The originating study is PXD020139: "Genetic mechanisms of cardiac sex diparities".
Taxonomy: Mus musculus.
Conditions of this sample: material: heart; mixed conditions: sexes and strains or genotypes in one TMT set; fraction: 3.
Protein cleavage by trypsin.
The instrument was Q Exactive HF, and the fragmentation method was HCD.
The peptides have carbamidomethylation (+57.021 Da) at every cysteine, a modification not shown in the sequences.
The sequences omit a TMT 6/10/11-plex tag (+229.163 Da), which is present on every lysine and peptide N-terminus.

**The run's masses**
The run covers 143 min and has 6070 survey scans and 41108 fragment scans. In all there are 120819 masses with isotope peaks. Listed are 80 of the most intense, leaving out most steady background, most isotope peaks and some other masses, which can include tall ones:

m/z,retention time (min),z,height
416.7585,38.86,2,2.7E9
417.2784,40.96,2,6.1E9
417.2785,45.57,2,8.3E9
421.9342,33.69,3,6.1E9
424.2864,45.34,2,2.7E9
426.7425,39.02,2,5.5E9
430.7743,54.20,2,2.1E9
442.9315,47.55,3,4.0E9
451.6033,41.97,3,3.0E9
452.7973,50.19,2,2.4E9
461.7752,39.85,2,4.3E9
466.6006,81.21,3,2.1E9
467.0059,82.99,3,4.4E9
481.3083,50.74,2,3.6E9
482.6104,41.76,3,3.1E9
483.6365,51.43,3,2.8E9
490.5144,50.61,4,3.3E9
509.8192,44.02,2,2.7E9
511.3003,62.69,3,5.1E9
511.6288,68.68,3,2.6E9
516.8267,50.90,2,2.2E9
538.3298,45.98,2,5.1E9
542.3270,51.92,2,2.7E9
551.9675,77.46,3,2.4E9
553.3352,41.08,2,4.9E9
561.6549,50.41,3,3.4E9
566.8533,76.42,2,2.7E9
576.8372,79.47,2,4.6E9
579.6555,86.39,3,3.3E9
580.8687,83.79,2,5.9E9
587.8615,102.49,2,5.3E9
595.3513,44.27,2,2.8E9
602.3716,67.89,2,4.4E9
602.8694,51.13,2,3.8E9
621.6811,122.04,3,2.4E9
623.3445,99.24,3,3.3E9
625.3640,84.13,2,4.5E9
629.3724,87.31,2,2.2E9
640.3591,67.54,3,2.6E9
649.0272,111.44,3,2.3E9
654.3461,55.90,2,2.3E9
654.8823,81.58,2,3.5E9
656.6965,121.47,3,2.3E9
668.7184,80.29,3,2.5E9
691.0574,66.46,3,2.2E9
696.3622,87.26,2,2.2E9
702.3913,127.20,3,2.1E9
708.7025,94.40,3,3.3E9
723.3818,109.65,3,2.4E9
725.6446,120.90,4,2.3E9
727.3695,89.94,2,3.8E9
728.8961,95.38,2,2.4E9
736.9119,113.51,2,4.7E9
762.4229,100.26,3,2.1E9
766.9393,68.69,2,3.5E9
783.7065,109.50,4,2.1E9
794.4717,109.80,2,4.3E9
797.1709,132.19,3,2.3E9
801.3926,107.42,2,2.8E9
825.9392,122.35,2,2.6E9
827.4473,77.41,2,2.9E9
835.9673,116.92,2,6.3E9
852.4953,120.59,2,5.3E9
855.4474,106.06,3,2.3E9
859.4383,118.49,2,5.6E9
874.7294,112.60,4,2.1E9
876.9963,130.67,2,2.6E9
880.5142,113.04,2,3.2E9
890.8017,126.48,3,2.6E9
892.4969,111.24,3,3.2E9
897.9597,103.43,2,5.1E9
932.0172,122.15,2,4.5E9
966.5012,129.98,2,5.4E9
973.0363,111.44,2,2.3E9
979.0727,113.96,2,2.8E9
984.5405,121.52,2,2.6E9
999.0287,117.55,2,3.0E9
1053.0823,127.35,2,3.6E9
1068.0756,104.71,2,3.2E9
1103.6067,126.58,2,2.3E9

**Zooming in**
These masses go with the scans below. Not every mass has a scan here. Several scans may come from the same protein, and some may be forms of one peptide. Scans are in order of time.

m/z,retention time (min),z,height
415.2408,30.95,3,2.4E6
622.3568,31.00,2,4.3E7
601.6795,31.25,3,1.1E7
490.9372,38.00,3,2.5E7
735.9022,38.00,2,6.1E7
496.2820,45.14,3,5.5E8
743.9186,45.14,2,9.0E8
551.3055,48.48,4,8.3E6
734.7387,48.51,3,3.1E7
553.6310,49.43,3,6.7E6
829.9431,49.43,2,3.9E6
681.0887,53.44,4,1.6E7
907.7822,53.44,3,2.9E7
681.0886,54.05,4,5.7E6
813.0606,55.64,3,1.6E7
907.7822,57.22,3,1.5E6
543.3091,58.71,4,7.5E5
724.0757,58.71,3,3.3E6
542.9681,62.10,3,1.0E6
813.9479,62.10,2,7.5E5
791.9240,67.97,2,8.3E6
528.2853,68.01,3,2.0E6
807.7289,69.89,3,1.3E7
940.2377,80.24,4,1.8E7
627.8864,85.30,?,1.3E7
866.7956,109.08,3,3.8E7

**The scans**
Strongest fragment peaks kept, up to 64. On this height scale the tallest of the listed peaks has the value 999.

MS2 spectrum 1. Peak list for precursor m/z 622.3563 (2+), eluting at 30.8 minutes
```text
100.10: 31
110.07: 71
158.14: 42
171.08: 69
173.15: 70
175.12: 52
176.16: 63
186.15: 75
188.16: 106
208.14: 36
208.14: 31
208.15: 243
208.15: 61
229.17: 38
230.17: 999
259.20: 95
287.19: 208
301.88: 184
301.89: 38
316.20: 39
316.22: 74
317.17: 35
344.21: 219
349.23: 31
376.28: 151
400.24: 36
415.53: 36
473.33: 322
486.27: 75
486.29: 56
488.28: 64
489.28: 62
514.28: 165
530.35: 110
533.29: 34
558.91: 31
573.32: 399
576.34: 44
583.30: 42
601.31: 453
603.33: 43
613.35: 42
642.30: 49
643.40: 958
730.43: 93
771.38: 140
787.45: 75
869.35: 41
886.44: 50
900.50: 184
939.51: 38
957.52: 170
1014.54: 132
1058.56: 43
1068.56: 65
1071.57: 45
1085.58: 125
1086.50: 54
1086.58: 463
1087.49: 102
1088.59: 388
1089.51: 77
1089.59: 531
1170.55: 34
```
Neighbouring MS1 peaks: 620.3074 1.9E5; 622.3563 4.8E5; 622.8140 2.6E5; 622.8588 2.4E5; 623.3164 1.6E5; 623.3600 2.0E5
Top hit: GGP(ox)GSP(ox)GPK
Posterior probability: 90%
From: Collagen alpha-1(III) chain (Col3a1, P08121)
Peak labels: 376.28 = y1 +K | 473.33 = y2 +P | 530.35 = y3 +G | 643.40 = y4 +P(ox) | 730.43 = y5 +S | 787.45 = y6 +G | 900.50 = y7 +P(ox) | 957.52 = y8 +G | 287.19 = b1 +G | 344.21 = b2 +G | 514.28 = b4 +P(ox)G | 601.31 = b5 +S | 771.38 = b7 +P(ox)G | 939.51 = y8-18 | 583.30 = b5-18 | 259.20 = a1 | 316.22 = a2 | 486.29 = a4 | 573.32 = a5 | 613.35 = precursor-18^2 | 230.17 = intact tag

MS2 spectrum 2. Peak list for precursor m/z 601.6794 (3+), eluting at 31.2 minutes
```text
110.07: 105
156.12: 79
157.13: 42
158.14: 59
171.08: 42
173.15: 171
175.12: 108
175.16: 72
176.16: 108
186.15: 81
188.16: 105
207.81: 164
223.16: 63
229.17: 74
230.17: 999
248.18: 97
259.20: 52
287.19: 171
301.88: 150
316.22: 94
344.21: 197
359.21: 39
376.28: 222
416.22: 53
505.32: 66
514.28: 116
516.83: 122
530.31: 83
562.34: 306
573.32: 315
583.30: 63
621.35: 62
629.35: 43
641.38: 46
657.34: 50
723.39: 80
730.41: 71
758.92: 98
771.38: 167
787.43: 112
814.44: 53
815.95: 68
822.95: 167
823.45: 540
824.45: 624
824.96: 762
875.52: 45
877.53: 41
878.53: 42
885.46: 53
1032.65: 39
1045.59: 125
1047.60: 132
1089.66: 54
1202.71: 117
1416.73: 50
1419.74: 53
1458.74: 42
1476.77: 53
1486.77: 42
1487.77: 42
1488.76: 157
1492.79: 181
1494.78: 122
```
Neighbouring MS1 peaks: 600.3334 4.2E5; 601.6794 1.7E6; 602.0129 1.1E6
Relative to scan 1, the neutral mass is about 559.32 Da heavier. The peaks in common include scan 1's b1, b2, b4, b7 and y1. Shifted by that mass: that scan's y2 to 1032.65 (y5 here), y3 to 1089.66 (y6 here), y4 to 1202.71 (y7 here).
Top hit: GGP(ox)GSP(ox)GP(ox)KGEK
Posterior probability: 75%
From: Collagen alpha-1(III) chain (Col3a1, P08121), if the peptide is right
Peak labels: 376.28 = y1 +K | 505.32 = y2 +E | 562.34 = y3 +G | 1032.65 = y5 +P(ox)K | 516.83 = y5^2 | 1089.66 = y6 +G | 1202.71 = y7 +P(ox) | 730.41 = y10^2 +P(ox)GS | 758.92 = y11^2 +G | 287.19 = b1 +G | 344.21 = b2 +G | 514.28 = b4 +P(ox)G | 771.38 = b7 +SP(ox)G | 621.35 = b9^2 +P(ox)K | 583.30 = b5-18 | 259.20 = a1 | 316.22 = a2 | 641.38 = int. P(ox)GP(ox)K | 230.17 = intact tag

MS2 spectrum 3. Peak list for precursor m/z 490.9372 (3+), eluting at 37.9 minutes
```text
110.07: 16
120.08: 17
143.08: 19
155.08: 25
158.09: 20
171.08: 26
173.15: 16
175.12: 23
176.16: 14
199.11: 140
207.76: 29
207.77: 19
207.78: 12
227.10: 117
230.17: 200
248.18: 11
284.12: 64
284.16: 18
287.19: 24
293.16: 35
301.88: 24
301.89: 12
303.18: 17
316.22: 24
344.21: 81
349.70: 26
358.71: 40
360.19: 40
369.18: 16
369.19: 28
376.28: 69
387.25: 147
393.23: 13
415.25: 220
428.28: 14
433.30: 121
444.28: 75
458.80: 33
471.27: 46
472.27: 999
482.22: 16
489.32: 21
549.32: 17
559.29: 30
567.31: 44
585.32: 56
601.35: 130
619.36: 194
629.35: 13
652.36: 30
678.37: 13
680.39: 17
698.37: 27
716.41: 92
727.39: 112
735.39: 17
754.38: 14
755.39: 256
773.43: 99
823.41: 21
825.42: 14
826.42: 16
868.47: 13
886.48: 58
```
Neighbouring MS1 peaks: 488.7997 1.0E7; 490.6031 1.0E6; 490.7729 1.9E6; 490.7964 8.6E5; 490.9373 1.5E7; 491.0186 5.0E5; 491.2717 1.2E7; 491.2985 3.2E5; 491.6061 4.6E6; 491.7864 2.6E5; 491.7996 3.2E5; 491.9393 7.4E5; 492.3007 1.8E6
Top hit: GGAGP(ox)P(ox)GPEGGK
Posterior probability: 90%
From: Collagen alpha-1(III) chain (Col3a1, P08121)
Peak labels: 376.28 = y1 +K | 433.30 = y2 +G | 619.36 = y4 +EG | 716.41 = y5 +P | 358.71 = y5^2 | 773.43 = y6 +G | 886.48 = y7 +P(ox) | 287.19 = b1 +G | 344.21 = b2 +G | 415.25 = b3 +A | 472.27 = b4 +G | 585.32 = b5 +P(ox) | 698.37 = b6 +P(ox) | 755.39 = b7 +G | 601.35 = y4-18 | 349.70 = y5-18^2 | 868.47 = y7-18 | 567.31 = b5-18 | 316.22 = a2 | 387.25 = a3 | 444.28 = a4 | 727.39 = a7 | 143.08 = int. GP(ox)-28 | 155.08 = int. GP | 171.08 = int. GP(ox) | 199.11 = int. P(ox)P(ox)-28 | 227.10 = int. P(ox)P(ox) | 284.12 = int. GP(ox)P(ox) | 230.17 = intact tag

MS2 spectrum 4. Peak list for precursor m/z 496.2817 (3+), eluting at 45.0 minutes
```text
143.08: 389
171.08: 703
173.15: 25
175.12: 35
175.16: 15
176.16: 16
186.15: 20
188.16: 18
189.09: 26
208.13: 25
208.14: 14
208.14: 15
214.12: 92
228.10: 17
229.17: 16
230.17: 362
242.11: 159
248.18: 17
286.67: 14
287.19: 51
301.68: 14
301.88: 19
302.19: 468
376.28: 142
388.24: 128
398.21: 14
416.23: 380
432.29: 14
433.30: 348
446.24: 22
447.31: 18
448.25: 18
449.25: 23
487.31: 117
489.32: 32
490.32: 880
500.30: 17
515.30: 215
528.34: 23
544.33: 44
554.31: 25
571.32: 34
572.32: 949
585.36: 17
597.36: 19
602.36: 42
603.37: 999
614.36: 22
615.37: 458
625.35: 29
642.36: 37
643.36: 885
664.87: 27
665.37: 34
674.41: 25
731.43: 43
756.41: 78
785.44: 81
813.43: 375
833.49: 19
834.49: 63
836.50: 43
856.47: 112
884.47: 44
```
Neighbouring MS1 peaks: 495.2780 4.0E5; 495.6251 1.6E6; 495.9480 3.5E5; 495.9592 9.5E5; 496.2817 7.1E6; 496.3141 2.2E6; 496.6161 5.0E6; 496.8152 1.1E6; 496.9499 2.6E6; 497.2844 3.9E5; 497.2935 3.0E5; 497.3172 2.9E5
Top hit: GEVGAP(ox)GAP(ox)GGK
Posterior probability: 90%
From: Collagen alpha-1(III) chain (Col3a1, P08121)
Peak labels: 376.28 = y1 +K | 433.30 = y2 +G | 490.32 = y3 +G | 603.37 = y4 +P(ox) | 302.19 = y4^2 | 674.41 = y5 +A | 731.43 = y6 +G | 287.19 = b1 +G | 416.23 = b2 +E | 515.30 = b3 +V | 572.32 = b4 +G | 643.36 = b5 +A | 756.41 = b6 +P(ox) | 813.43 = b7 +G | 884.47 = b8 +A | 585.36 = y4-18 | 554.31 = b4-18 | 625.35 = b5-18 | 388.24 = a2 | 487.31 = a3 | 544.33 = a4 | 615.37 = a5 | 785.44 = a7 | 856.47 = a8 | 143.08 = int. P(ox)G-28 | 171.08 = int. P(ox)G | 228.10 = int. P(ox)GG | 242.11 = int. GAP(ox) | 230.17 = intact tag

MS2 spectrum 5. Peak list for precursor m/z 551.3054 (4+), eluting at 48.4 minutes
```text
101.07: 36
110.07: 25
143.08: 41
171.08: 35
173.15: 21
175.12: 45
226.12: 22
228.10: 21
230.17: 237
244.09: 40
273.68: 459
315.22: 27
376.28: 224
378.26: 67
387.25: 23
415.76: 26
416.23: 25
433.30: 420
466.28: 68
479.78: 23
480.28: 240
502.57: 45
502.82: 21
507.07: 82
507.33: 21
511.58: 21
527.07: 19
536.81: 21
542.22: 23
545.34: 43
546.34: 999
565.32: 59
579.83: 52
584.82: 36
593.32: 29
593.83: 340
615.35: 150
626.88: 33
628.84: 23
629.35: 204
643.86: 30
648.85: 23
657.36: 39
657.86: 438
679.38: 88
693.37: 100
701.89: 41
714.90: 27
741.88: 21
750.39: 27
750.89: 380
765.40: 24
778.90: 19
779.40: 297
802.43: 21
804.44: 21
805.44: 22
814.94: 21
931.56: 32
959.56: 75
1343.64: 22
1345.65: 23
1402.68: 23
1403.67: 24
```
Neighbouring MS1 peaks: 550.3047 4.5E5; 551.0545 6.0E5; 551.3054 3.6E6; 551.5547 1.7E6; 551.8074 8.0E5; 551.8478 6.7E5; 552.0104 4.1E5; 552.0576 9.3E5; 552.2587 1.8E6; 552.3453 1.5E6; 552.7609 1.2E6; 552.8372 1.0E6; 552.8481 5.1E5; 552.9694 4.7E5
Top hit: GEKGEP(ox)GGAGADGVP(ox)GK
Posterior probability: 90%
From: Collagen alpha-1(III) chain (Col3a1, P08121)
Peak labels: 376.28 = y1 +K | 433.30 = y2 +G | 546.34 = y3 +P(ox) | 273.68 = y3^2 | 416.23 = b2 +GE | 387.25 = b3^2 +K | 415.76 = b4^2 +G | 959.56 = b5 +E | 480.28 = b5^2 | 536.81 = b6^2 +P(ox) | 565.32 = b7^2 +G | 593.83 = b8^2 +G | 629.35 = b9^2 +A | 657.86 = b10^2 +G | 693.37 = b11^2 +A | 750.89 = b12^2 +D | 779.40 = b13^2 +G | 584.82 = b8-18^2 | 648.85 = b10-18^2 | 741.88 = b12-18^2 | 931.56 = a5 | 143.08 = int. P(ox)G-28 | 171.08 = int. P(ox)G | 228.10 = int. P(ox)GG | 244.09 = int. GAD | 230.17 = intact tag

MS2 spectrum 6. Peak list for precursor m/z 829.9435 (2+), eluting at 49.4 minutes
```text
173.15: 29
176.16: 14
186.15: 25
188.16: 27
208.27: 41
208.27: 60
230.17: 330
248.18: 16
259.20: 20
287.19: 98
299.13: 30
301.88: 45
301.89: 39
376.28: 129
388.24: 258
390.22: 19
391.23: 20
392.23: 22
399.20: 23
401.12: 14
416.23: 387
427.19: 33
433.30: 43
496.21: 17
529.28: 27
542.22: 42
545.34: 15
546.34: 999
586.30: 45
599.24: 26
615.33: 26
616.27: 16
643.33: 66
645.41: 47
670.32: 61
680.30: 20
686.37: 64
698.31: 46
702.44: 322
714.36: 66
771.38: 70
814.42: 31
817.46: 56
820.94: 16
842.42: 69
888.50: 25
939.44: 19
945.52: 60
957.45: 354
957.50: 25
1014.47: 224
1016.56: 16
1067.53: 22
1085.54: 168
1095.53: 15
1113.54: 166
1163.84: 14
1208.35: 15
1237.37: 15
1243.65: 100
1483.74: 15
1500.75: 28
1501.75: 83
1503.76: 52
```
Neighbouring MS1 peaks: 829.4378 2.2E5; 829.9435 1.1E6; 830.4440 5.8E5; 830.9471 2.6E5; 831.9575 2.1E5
Relative to scan 5, this peptide measures about 543.32 Da lighter. The peaks in common include that scan's b2, y1, y2 and y3.
Top hit: GEP(ox)GGAGADGVP(ox)GK
Posterior probability: 90%
From: Collagen alpha-1(III) chain (Col3a1, P08121)
Peak labels: 376.28 = y1 +K | 433.30 = y2 +G | 546.34 = y3 +P(ox) | 645.41 = y4 +V | 702.44 = y5 +G | 817.46 = y6 +D | 888.50 = y7 +A | 945.52 = y8 +G | 1016.56 = y9 +A | 1243.65 = y12 +P(ox)GG | 287.19 = b1 +G | 416.23 = b2 +E | 529.28 = b3 +P(ox) | 586.30 = b4 +G | 643.33 = b5 +G | 714.36 = b6 +A | 771.38 = b7 +G | 842.42 = b8 +A | 957.45 = b9 +D | 1014.47 = b10 +G | 1113.54 = b11 +V | 939.44 = b9-18 | 1095.53 = b11-18 | 259.20 = a1 | 388.24 = a2 | 615.33 = a5 | 686.37 = a6 | 814.42 = a8 | 1085.54 = a11 | 820.94 = precursor-18^2 | 299.13 = int. P(ox)GGA | 427.19 = int. P(ox)GGAGA | 230.17 = intact tag

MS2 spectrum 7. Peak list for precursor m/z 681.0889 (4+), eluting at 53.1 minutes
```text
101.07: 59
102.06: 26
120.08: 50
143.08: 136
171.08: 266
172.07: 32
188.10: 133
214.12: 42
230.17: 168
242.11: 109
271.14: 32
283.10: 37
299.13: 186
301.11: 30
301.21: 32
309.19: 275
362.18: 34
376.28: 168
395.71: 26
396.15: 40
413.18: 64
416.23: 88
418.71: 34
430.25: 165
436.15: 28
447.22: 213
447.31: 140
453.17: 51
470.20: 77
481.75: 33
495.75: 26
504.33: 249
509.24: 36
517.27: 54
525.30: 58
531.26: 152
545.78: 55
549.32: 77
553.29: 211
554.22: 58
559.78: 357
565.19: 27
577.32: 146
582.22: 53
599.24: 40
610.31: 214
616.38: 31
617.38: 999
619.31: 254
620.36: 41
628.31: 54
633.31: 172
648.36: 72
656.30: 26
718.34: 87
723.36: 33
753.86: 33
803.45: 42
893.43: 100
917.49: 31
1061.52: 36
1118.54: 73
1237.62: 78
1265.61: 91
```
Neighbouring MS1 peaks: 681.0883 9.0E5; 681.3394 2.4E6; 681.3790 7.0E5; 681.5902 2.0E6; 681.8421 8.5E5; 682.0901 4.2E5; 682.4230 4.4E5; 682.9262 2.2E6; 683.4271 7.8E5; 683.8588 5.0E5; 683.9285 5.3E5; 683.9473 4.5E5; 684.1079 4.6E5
Top hit: GEHGP(ox)P(ox)GPAGFP(ox)GAP(ox)GQNGEP(ox)GAK
Posterior probability: 75%
From: Collagen alpha-1(III) chain (Col3a1, P08121), if the peptide is right
Peak labels: 376.28 = y1 +K | 447.31 = y2 +A | 504.33 = y3 +G | 617.38 = y4 +P(ox) | 309.19 = y4^2 | 803.45 = y6 +GE | 917.49 = y7 +N | 416.23 = b2 +GE | 553.29 = b3 +H | 610.31 = b4 +G | 723.36 = b5 +P(ox) | 362.18 = b5^2 | 418.71 = b6^2 +P(ox) | 893.43 = b7 +G | 447.22 = b7^2 | 495.75 = b8^2 +P | 1061.52 = b9 +A | 531.26 = b9^2 | 1118.54 = b10 +G | 559.78 = b10^2 | 1265.61 = b11 +F | 633.31 = b11^2 | 718.34 = b13^2 +P(ox)G | 753.86 = b14^2 +A | 525.30 = a3 | 1237.62 = a11 | 143.08 = int. GP(ox)-28 | 171.08 = int. GP(ox) | 172.07 = int. NG | 242.11 = int. P(ox)GA | 283.10 = int. NGE-18 | 299.13 = int. P(ox)GQ | 301.11 = int. NGE | 413.18 = int. P(ox)GQN | 470.20 = int. P(ox)GQNG | 509.24 = int. P(ox)P(ox)GPAG | 599.24 = int. P(ox)GQNGE | 101.07 = imm. Q | 102.06 = imm. E | 120.08 = imm. F | 230.17 = intact tag

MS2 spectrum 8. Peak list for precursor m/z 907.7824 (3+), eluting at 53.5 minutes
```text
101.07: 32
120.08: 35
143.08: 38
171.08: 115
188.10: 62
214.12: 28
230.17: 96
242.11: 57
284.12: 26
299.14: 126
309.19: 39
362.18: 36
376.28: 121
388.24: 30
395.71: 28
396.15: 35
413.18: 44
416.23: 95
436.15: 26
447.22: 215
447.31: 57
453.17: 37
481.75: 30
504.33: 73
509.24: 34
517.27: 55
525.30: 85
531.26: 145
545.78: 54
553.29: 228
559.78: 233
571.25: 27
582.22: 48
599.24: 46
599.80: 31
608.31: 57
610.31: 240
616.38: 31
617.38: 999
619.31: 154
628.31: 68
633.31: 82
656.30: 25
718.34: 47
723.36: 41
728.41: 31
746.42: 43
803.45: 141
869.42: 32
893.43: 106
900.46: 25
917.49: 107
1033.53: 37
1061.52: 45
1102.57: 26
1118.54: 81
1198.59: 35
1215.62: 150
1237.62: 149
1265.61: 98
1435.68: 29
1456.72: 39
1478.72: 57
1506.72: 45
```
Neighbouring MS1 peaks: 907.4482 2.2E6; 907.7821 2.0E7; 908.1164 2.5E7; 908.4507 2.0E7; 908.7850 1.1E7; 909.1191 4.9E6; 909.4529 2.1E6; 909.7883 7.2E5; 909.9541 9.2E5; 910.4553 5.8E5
Top hit: GEHGP(ox)P(ox)GPAGFP(ox)GAP(ox)GQNGEP(ox)GAK
Posterior probability: 75%
From: Collagen alpha-1(III) chain (Col3a1, P08121), if the peptide is right
Peak labels: 376.28 = y1 +K | 447.31 = y2 +A | 504.33 = y3 +G | 617.38 = y4 +P(ox) | 309.19 = y4^2 | 746.42 = y5 +E | 803.45 = y6 +G | 917.49 = y7 +N | 1102.57 = y9 +GQ | 1215.62 = y10 +P(ox) | 608.31 = y10^2 | 1456.72 = y13 +P(ox)GA | 416.23 = b2 +GE | 553.29 = b3 +H | 610.31 = b4 +G | 723.36 = b5 +P(ox) | 362.18 = b5^2 | 893.43 = b7 +P(ox)G | 447.22 = b7^2 | 1061.52 = b9 +PA | 531.26 = b9^2 | 1118.54 = b10 +G | 559.78 = b10^2 | 1265.61 = b11 +F | 633.31 = b11^2 | 1435.68 = b13 +P(ox)G | 718.34 = b13^2 | 1506.72 = b14 +A | 728.41 = y5-18 | 900.46 = y7-17 | 1198.59 = y10-17 | 599.80 = y10-17^2 | 388.24 = a2 | 525.30 = a3 | 1033.53 = a9 | 1237.62 = a11 | 1478.72 = a14 | 143.08 = int. GP(ox)-28 | 171.08 = int. GP(ox) | 242.11 = int. P(ox)GA | 284.12 = int. GP(ox)P(ox) | 299.14 = int. P(ox)GQ | 413.18 = int. P(ox)GQN | 509.24 = int. P(ox)P(ox)GPAG | 599.24 = int. P(ox)GQNGE | 101.07 = imm. Q | 120.08 = imm. F | 230.17 = intact tag

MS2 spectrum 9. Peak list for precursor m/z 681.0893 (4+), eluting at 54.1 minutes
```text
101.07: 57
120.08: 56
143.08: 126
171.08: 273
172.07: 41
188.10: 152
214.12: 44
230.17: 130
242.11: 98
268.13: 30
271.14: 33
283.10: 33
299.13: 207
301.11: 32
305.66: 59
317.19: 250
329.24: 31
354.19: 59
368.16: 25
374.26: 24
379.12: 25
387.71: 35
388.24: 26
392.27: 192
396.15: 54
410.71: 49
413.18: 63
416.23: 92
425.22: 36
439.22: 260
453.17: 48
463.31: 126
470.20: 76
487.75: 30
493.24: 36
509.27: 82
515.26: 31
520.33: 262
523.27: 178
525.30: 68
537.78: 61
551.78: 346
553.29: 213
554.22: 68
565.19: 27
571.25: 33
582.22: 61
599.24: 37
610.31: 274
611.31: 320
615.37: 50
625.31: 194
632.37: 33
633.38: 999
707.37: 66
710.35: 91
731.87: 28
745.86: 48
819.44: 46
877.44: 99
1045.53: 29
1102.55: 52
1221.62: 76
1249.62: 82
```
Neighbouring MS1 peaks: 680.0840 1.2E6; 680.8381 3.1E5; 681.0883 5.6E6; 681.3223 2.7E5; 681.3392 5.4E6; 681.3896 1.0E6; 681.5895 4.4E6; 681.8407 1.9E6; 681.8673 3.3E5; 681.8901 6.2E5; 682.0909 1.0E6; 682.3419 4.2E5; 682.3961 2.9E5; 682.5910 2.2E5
Top hit: not identified

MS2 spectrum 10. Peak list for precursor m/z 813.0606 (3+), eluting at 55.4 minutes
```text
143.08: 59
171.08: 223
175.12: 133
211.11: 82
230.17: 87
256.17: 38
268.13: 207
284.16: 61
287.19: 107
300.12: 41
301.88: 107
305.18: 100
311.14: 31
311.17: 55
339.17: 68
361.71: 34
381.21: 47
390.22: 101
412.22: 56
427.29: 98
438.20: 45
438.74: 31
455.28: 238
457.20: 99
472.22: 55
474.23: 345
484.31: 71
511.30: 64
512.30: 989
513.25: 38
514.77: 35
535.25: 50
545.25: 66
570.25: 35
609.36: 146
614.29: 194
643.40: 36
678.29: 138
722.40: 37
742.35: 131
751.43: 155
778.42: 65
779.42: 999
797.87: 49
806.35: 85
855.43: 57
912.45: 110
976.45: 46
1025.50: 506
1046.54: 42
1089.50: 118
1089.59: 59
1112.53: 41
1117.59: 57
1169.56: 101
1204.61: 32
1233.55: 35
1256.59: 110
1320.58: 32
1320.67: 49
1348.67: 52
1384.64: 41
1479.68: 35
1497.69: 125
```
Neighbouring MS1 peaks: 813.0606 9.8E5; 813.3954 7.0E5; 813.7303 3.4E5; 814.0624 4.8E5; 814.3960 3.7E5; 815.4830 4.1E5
Top hit: GPAGPP(ox)GPP(ox)GASGSP(ox)GLQGM(ox)P(ox)GER
Posterior probability: 75%
From: Collagen alpha-1(III) chain (Col3a1, P08121), if the peptide is right
Peak labels: 175.12 = y1 +R | 474.23 = y4 +P(ox)GE | 311.14 = y5^2 +M(ox) | 678.29 = y6 +G | 806.35 = y7 +Q | 976.45 = y9 +GL | 1089.50 = y10 +P(ox) | 545.25 = y10^2 | 1233.55 = y12 +GS | 1320.58 = y13 +S | 287.19 = b1 +G | 455.28 = b3 +PA | 512.30 = b4 +G | 609.36 = b5 +P | 722.40 = b6 +P(ox) | 779.42 = b7 +G | 1046.54 = b10 +PP(ox)G | 1117.59 = b11 +A | 1204.61 = b12 +S | 1348.67 = b14 +GS | 457.20 = y4-17 | 614.29 = y6-64 | 742.35 = y7-64 | 855.43 = y8-64 | 912.45 = y9-64 | 1025.50 = y10-64 | 513.25 = y10-64^2 | 1112.53 = y11-64 | 1169.56 = y12-64 | 1256.59 = y13-64 | 1384.64 = y15-64 | 1497.69 = y16-64 | 427.29 = a3 | 484.31 = a4 | 751.43 = a7 | 1089.59 = a11 | 1320.67 = a14 | 143.08 = int. P(ox)G-28 | 171.08 = int. P(ox)G | 211.11 = int. PP(ox) | 268.13 = int. GPP(ox) | 284.16 = int. P(ox)GL | 300.12 = int. P(ox)GE | 339.17 = int. AGPP(ox) | 412.22 = int. P(ox)GLQ | 438.20 = int. P(ox)GPP(ox)G | 535.25 = int. PP(ox)GPP(ox)G | 230.17 = intact tag

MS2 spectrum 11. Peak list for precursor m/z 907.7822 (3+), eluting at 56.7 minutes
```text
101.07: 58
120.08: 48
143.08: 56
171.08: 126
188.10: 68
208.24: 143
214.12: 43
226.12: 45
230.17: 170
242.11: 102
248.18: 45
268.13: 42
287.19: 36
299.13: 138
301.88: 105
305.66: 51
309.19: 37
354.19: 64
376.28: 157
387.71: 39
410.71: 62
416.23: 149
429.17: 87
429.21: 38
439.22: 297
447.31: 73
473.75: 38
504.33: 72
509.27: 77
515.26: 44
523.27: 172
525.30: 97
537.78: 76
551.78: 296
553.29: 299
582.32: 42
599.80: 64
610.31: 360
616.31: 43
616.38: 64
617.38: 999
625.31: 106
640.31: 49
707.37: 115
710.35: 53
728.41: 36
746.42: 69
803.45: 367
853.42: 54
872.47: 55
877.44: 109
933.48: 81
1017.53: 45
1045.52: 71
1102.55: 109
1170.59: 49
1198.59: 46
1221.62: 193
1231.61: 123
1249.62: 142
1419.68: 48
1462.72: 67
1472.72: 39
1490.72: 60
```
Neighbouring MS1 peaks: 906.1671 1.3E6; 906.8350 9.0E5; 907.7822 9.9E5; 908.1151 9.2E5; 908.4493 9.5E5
Top hit: unidentified

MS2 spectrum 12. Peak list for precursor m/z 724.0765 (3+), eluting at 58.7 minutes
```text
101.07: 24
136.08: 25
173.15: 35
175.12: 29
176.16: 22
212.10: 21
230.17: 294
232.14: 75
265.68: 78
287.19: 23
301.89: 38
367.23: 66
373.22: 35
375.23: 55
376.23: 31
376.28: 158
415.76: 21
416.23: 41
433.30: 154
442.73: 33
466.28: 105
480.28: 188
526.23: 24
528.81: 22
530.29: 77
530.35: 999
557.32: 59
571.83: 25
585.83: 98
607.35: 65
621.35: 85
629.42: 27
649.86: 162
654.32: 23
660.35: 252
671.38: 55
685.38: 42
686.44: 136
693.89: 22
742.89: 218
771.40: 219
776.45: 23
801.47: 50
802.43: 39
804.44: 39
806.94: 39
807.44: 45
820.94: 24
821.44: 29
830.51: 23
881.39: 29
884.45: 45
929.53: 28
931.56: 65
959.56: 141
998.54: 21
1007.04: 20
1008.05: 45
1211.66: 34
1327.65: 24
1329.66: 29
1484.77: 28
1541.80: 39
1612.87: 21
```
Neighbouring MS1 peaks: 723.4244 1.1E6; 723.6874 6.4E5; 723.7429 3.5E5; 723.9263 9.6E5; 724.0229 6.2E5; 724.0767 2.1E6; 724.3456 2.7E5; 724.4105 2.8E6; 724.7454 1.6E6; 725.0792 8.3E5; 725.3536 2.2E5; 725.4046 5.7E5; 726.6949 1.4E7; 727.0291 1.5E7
Compared with scan 5, the neutral mass is about 31.98 Da lighter. Shared peaks include scan 5's b2, b4^2, b5, b5^2, y1 and y2.
Top hit: GEKGEPGGAGADGVPGK
Posterior probability: 99%
From: Collagen alpha-1(III) chain (Col3a1, P08121)
Peak labels: 376.28 = y1 +K | 433.30 = y2 +G | 530.35 = y3 +P | 265.68 = y3^2 | 629.42 = y4 +V | 686.44 = y5 +G | 801.47 = y6 +D | 929.53 = y8 +GA | 1211.66 = y12 | 287.19 = b1 +G | 416.23 = b2 +E | 830.51 = b4 +KG | 415.76 = b4^2 | 959.56 = b5 +E | 480.28 = b5^2 | 528.81 = b6^2 +P | 557.32 = b7^2 +G | 585.83 = b8^2 +G | 621.35 = b9^2 +A | 649.86 = b10^2 +G | 685.38 = b11^2 +A | 1484.77 = b12 +D | 742.89 = b12^2 | 1541.80 = b13 +G | 771.40 = b13^2 | 820.94 = b14^2 +V | 931.56 = a5 | 212.10 = int. PGG | 230.17 = intact tag | 821.44 = b14^2 isotope

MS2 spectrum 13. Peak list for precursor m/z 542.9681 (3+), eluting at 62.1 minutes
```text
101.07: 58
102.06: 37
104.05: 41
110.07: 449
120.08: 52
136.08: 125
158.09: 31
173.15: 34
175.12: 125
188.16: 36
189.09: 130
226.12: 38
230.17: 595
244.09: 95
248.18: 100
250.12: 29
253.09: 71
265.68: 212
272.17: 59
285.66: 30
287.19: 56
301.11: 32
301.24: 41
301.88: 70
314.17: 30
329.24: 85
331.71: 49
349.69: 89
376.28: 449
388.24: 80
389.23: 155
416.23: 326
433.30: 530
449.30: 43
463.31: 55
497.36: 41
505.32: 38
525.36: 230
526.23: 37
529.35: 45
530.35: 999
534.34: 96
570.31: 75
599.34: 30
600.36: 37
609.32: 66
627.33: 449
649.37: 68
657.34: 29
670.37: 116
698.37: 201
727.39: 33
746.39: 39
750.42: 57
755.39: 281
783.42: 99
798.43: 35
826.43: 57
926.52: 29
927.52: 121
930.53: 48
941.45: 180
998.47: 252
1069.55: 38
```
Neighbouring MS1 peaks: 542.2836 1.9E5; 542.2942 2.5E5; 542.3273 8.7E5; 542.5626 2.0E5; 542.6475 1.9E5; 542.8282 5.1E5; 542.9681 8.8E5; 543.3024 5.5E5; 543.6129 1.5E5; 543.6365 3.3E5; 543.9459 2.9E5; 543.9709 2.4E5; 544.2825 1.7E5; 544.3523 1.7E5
Compared with scan 6, this peptide measures about 31.99 Da lighter. Shared peaks include that scan's b1, b2, y1 and y2.
Top hit: GEPGGAGADGVPGK
Posterior probability: 99%
From: Collagen alpha-1(III) chain (Col3a1, P08121)
Peak labels: 376.28 = y1 +K | 433.30 = y2 +G | 530.35 = y3 +P | 265.68 = y3^2 | 287.19 = b1 +G | 416.23 = b2 +E | 570.31 = b4 +PG | 627.33 = b5 +G | 698.37 = b6 +A | 755.39 = b7 +G | 826.43 = b8 +A | 941.45 = b9 +D | 998.47 = b10 +G | 609.32 = b5-18 | 388.24 = a2 | 599.34 = a5 | 670.37 = a6 | 727.39 = a7 | 798.43 = a8 | 244.09 = int. GAD | 301.11 = int. GADG | 102.06 = imm. E | 230.17 = intact tag

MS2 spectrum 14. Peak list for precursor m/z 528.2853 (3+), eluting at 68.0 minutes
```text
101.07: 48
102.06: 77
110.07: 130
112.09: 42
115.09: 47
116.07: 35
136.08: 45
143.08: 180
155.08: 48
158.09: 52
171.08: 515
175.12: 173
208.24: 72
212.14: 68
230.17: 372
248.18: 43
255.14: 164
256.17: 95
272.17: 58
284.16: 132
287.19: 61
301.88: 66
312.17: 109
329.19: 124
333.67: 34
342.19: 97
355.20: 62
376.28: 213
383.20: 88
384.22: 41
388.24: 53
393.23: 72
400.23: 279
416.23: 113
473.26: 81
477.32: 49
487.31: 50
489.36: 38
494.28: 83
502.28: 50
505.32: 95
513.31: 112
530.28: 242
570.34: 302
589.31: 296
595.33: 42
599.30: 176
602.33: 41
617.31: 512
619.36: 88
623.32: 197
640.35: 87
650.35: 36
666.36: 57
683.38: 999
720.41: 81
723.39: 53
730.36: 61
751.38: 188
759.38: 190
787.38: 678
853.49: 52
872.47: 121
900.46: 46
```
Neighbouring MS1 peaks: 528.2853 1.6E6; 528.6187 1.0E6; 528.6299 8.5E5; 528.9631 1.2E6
Top hit: GEGGSP(ox)GLP(ox)GIAGPR
Posterior probability: 90%
From: Collagen alpha-1(III) chain (Col3a1, P08121)
Peak labels: 175.12 = y1 +R | 272.17 = y2 +P | 329.19 = y3 +G | 400.23 = y4 +A | 513.31 = y5 +I | 570.34 = y6 +G | 683.38 = y7 +P(ox) | 342.19 = y7^2 | 853.49 = y9 +GL | 287.19 = b1 +G | 416.23 = b2 +E | 473.26 = b3 +G | 530.28 = b4 +G | 617.31 = b5 +S | 730.36 = b6 +P(ox) | 787.38 = b7 +G | 900.46 = b8 +L | 158.09 = y1-17 | 255.14 = y2-17 | 312.17 = y3-17 | 383.20 = y4-17 | 666.36 = y7-17 | 599.30 = b5-18 | 388.24 = a2 | 502.28 = a4 | 589.31 = a5 | 759.38 = a7 | 872.47 = a8 | 143.08 = int. P(ox)G-28 | 155.08 = int. GP | 171.08 = int. P(ox)G | 284.16 = int. P(ox)GL | 355.20 = int. P(ox)GIA | 102.06 = imm. E | 112.09 = imm. R-17 | 230.17 = intact tag

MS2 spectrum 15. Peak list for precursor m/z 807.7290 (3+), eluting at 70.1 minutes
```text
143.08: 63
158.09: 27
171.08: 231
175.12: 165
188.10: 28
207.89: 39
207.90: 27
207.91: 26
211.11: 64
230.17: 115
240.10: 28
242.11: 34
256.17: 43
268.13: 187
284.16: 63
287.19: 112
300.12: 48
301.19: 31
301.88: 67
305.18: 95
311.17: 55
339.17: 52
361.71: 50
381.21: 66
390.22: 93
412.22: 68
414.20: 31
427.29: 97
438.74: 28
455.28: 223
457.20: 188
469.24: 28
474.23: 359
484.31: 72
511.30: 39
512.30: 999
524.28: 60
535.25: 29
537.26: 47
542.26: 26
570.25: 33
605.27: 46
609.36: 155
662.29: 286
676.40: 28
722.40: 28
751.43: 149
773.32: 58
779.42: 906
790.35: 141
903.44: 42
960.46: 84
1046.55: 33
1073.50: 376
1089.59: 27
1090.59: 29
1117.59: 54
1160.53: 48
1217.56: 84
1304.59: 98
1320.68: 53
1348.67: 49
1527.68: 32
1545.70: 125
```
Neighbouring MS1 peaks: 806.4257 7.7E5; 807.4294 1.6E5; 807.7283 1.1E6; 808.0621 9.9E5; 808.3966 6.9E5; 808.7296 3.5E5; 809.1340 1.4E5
Top hit: GPAGPP(ox)GPP(ox)GASGSP(ox)GLQGMP(ox)GER
Posterior probability: 75%
From: Collagen alpha-1(III) chain (Col3a1, P08121), if the peptide is right
Peak labels: 175.12 = y1 +R | 474.23 = y4 +P(ox)GE | 605.27 = y5 +M | 662.29 = y6 +G | 790.35 = y7 +Q | 903.44 = y8 +L | 960.46 = y9 +G | 1073.50 = y10 +P(ox) | 537.26 = y10^2 | 1160.53 = y11 +S | 1217.56 = y12 +G | 1304.59 = y13 +S | 1545.70 = y16 +P(ox)GA | 287.19 = b1 +G | 455.28 = b3 +PA | 512.30 = b4 +G | 609.36 = b5 +P | 722.40 = b6 +P(ox) | 779.42 = b7 +G | 1046.55 = b10 +PP(ox)G | 1117.59 = b11 +A | 1348.67 = b14 +SGS | 158.09 = y1-17 | 457.20 = y4-17 | 773.32 = y7-17 | 1527.68 = y16-18 | 427.29 = a3 | 484.31 = a4 | 751.43 = a7 | 1089.59 = a11 | 1320.68 = a14 | 143.08 = int. P(ox)G-28 | 171.08 = int. P(ox)G | 211.11 = int. PP(ox) | 242.11 = int. P(ox)GA | 268.13 = int. GPP(ox) | 284.16 = int. P(ox)GL | 300.12 = int. P(ox)GE | 339.17 = int. AGPP(ox) | 412.22 = int. P(ox)GLQ | 469.24 = int. P(ox)GLQG | 535.25 = int. PP(ox)GPP(ox)G | 230.17 = intact tag | 1090.59 = a11 isotope

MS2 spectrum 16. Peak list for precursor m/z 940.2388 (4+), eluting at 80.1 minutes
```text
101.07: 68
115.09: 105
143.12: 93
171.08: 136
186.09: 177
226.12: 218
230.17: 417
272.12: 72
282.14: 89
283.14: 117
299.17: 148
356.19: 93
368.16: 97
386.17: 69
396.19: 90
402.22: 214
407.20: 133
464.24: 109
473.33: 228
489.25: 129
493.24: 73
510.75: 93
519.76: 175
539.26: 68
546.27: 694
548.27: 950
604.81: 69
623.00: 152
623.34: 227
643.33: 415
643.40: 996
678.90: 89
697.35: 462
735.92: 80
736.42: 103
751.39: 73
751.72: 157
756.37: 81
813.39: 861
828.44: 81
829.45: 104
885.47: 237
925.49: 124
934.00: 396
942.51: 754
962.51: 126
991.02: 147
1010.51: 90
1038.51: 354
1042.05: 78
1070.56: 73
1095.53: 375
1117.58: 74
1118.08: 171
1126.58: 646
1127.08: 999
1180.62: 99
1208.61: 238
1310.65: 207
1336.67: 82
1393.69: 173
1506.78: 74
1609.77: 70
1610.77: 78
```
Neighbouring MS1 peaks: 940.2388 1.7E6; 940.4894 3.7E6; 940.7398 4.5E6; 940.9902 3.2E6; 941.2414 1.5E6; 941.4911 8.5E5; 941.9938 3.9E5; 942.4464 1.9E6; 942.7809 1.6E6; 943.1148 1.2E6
Top hit: GDSGPP(ox)GPQGLQGIP(ox)GTGGPP(ox)GENGKP(ox)GEP(ox)GPK
Posterior probability: 75%
From: Collagen alpha-1(III) chain (Col3a1, P08121), if the peptide is right
Peak labels: 473.33 = y2 +PK | 643.40 = y4 +P(ox)G | 942.51 = y7 +P(ox)GE | 678.90 = y9^2 +GK | 735.92 = y10^2 +N | 885.47 = y13^2 +P(ox)GE | 934.00 = y14^2 +P | 623.00 = y14^3 | 962.51 = y15^2 +G | 991.02 = y16^2 +G | 1126.58 = y19^2 +P(ox)GT | 751.39 = y19^3 | 402.22 = b2 +GD | 489.25 = b3 +S | 546.27 = b4 +G | 643.33 = b5 +P | 756.37 = b6 +P(ox) | 813.39 = b7 +G | 1038.51 = b9 +PQ | 1095.53 = b10 +G | 1208.61 = b11 +L | 1336.67 = b12 +Q | 1393.69 = b13 +G | 1506.78 = b14 +I | 1117.58 = y19-18^2 | 1118.08 = y19-17^2 | 1010.51 = a9 | 1180.62 = a11 | 171.08 = int. P(ox)G | 186.09 = int. QG | 226.12 = int. PQ | 272.12 = int. P(ox)GT | 283.14 = int. GPQ | 299.17 = int. QGL | 356.19 = int. GLQG | 386.17 = int. P(ox)GTGG | 396.19 = int. P(ox)GPQ | 493.24 = int. PP(ox)GPQ | 828.44 = int. P(ox)GENGK | 101.07 = imm. Q | 230.17 = intact tag | 623.34 = y14^3 isotope | 736.42 = y10^2 isotope | 751.72 = y19^3 isotope | 1127.08 = y19^2 isotope

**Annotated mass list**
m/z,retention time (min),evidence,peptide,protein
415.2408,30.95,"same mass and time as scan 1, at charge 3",GGP(ox)GSP(ox)GPK,Col3a1
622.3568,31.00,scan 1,GGP(ox)GSP(ox)GPK,Col3a1
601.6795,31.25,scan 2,GGP(ox)GSP(ox)GP(ox)KGEK (uncertain),"Col3a1, if the peptide is right"
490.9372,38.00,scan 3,GGAGP(ox)P(ox)GPEGGK,Col3a1
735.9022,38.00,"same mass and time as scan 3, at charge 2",GGAGP(ox)P(ox)GPEGGK,Col3a1
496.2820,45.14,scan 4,GEVGAP(ox)GAP(ox)GGK,Col3a1
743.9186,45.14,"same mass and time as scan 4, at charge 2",GEVGAP(ox)GAP(ox)GGK,Col3a1
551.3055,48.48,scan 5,GEKGEP(ox)GGAGADGVP(ox)GK,Col3a1
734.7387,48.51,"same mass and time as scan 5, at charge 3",GEKGEP(ox)GGAGADGVP(ox)GK,Col3a1
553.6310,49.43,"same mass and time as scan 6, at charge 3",GEP(ox)GGAGADGVP(ox)GK,Col3a1
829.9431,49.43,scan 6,GEP(ox)GGAGADGVP(ox)GK,Col3a1
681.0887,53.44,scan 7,GEHGP(ox)P(ox)GPAGFP(ox)GAP(ox)GQNGEP(ox)GAK (uncertain),"Col3a1, if the peptide is right"
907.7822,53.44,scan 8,GEHGP(ox)P(ox)GPAGFP(ox)GAP(ox)GQNGEP(ox)GAK (uncertain),"Col3a1, if the peptide is right"
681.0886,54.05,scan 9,not assigned,-
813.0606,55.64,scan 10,GPAGPP(ox)GPP(ox)GASGSP(ox)GLQGM(ox)P(ox)GER (uncertain),"Col3a1, if the peptide is right"
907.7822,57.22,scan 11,not assigned,-
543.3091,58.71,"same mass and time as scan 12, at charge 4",GEKGEPGGAGADGVPGK,Col3a1
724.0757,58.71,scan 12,GEKGEPGGAGADGVPGK,Col3a1
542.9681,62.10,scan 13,GEPGGAGADGVPGK,Col3a1
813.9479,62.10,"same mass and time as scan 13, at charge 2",GEPGGAGADGVPGK,Col3a1
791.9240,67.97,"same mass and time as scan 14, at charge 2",GEGGSP(ox)GLP(ox)GIAGPR,Col3a1
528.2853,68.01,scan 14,GEGGSP(ox)GLP(ox)GIAGPR,Col3a1
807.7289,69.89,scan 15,GPAGPP(ox)GPP(ox)GASGSP(ox)GLQGMP(ox)GER (uncertain),"Col3a1, if the peptide is right"
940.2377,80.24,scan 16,GDSGPP(ox)GPQGLQGIP(ox)GTGGPP(ox)GENGKP(ox)GEP(ox)GPK (uncertain),"Col3a1, if the peptide is right"
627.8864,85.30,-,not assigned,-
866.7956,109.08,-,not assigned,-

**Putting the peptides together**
- Scans 1, 3, 4, 5, 6, 12, 13 and 14: 6 peptides of Collagen alpha-1(III) chain (Col3a1, P08121). These scans cover residues 662-673, 695-706, 731-756 and 779-793 of its 1464 residues. Scans 2, 7, 8, 10, 15 and 16 may belong here too.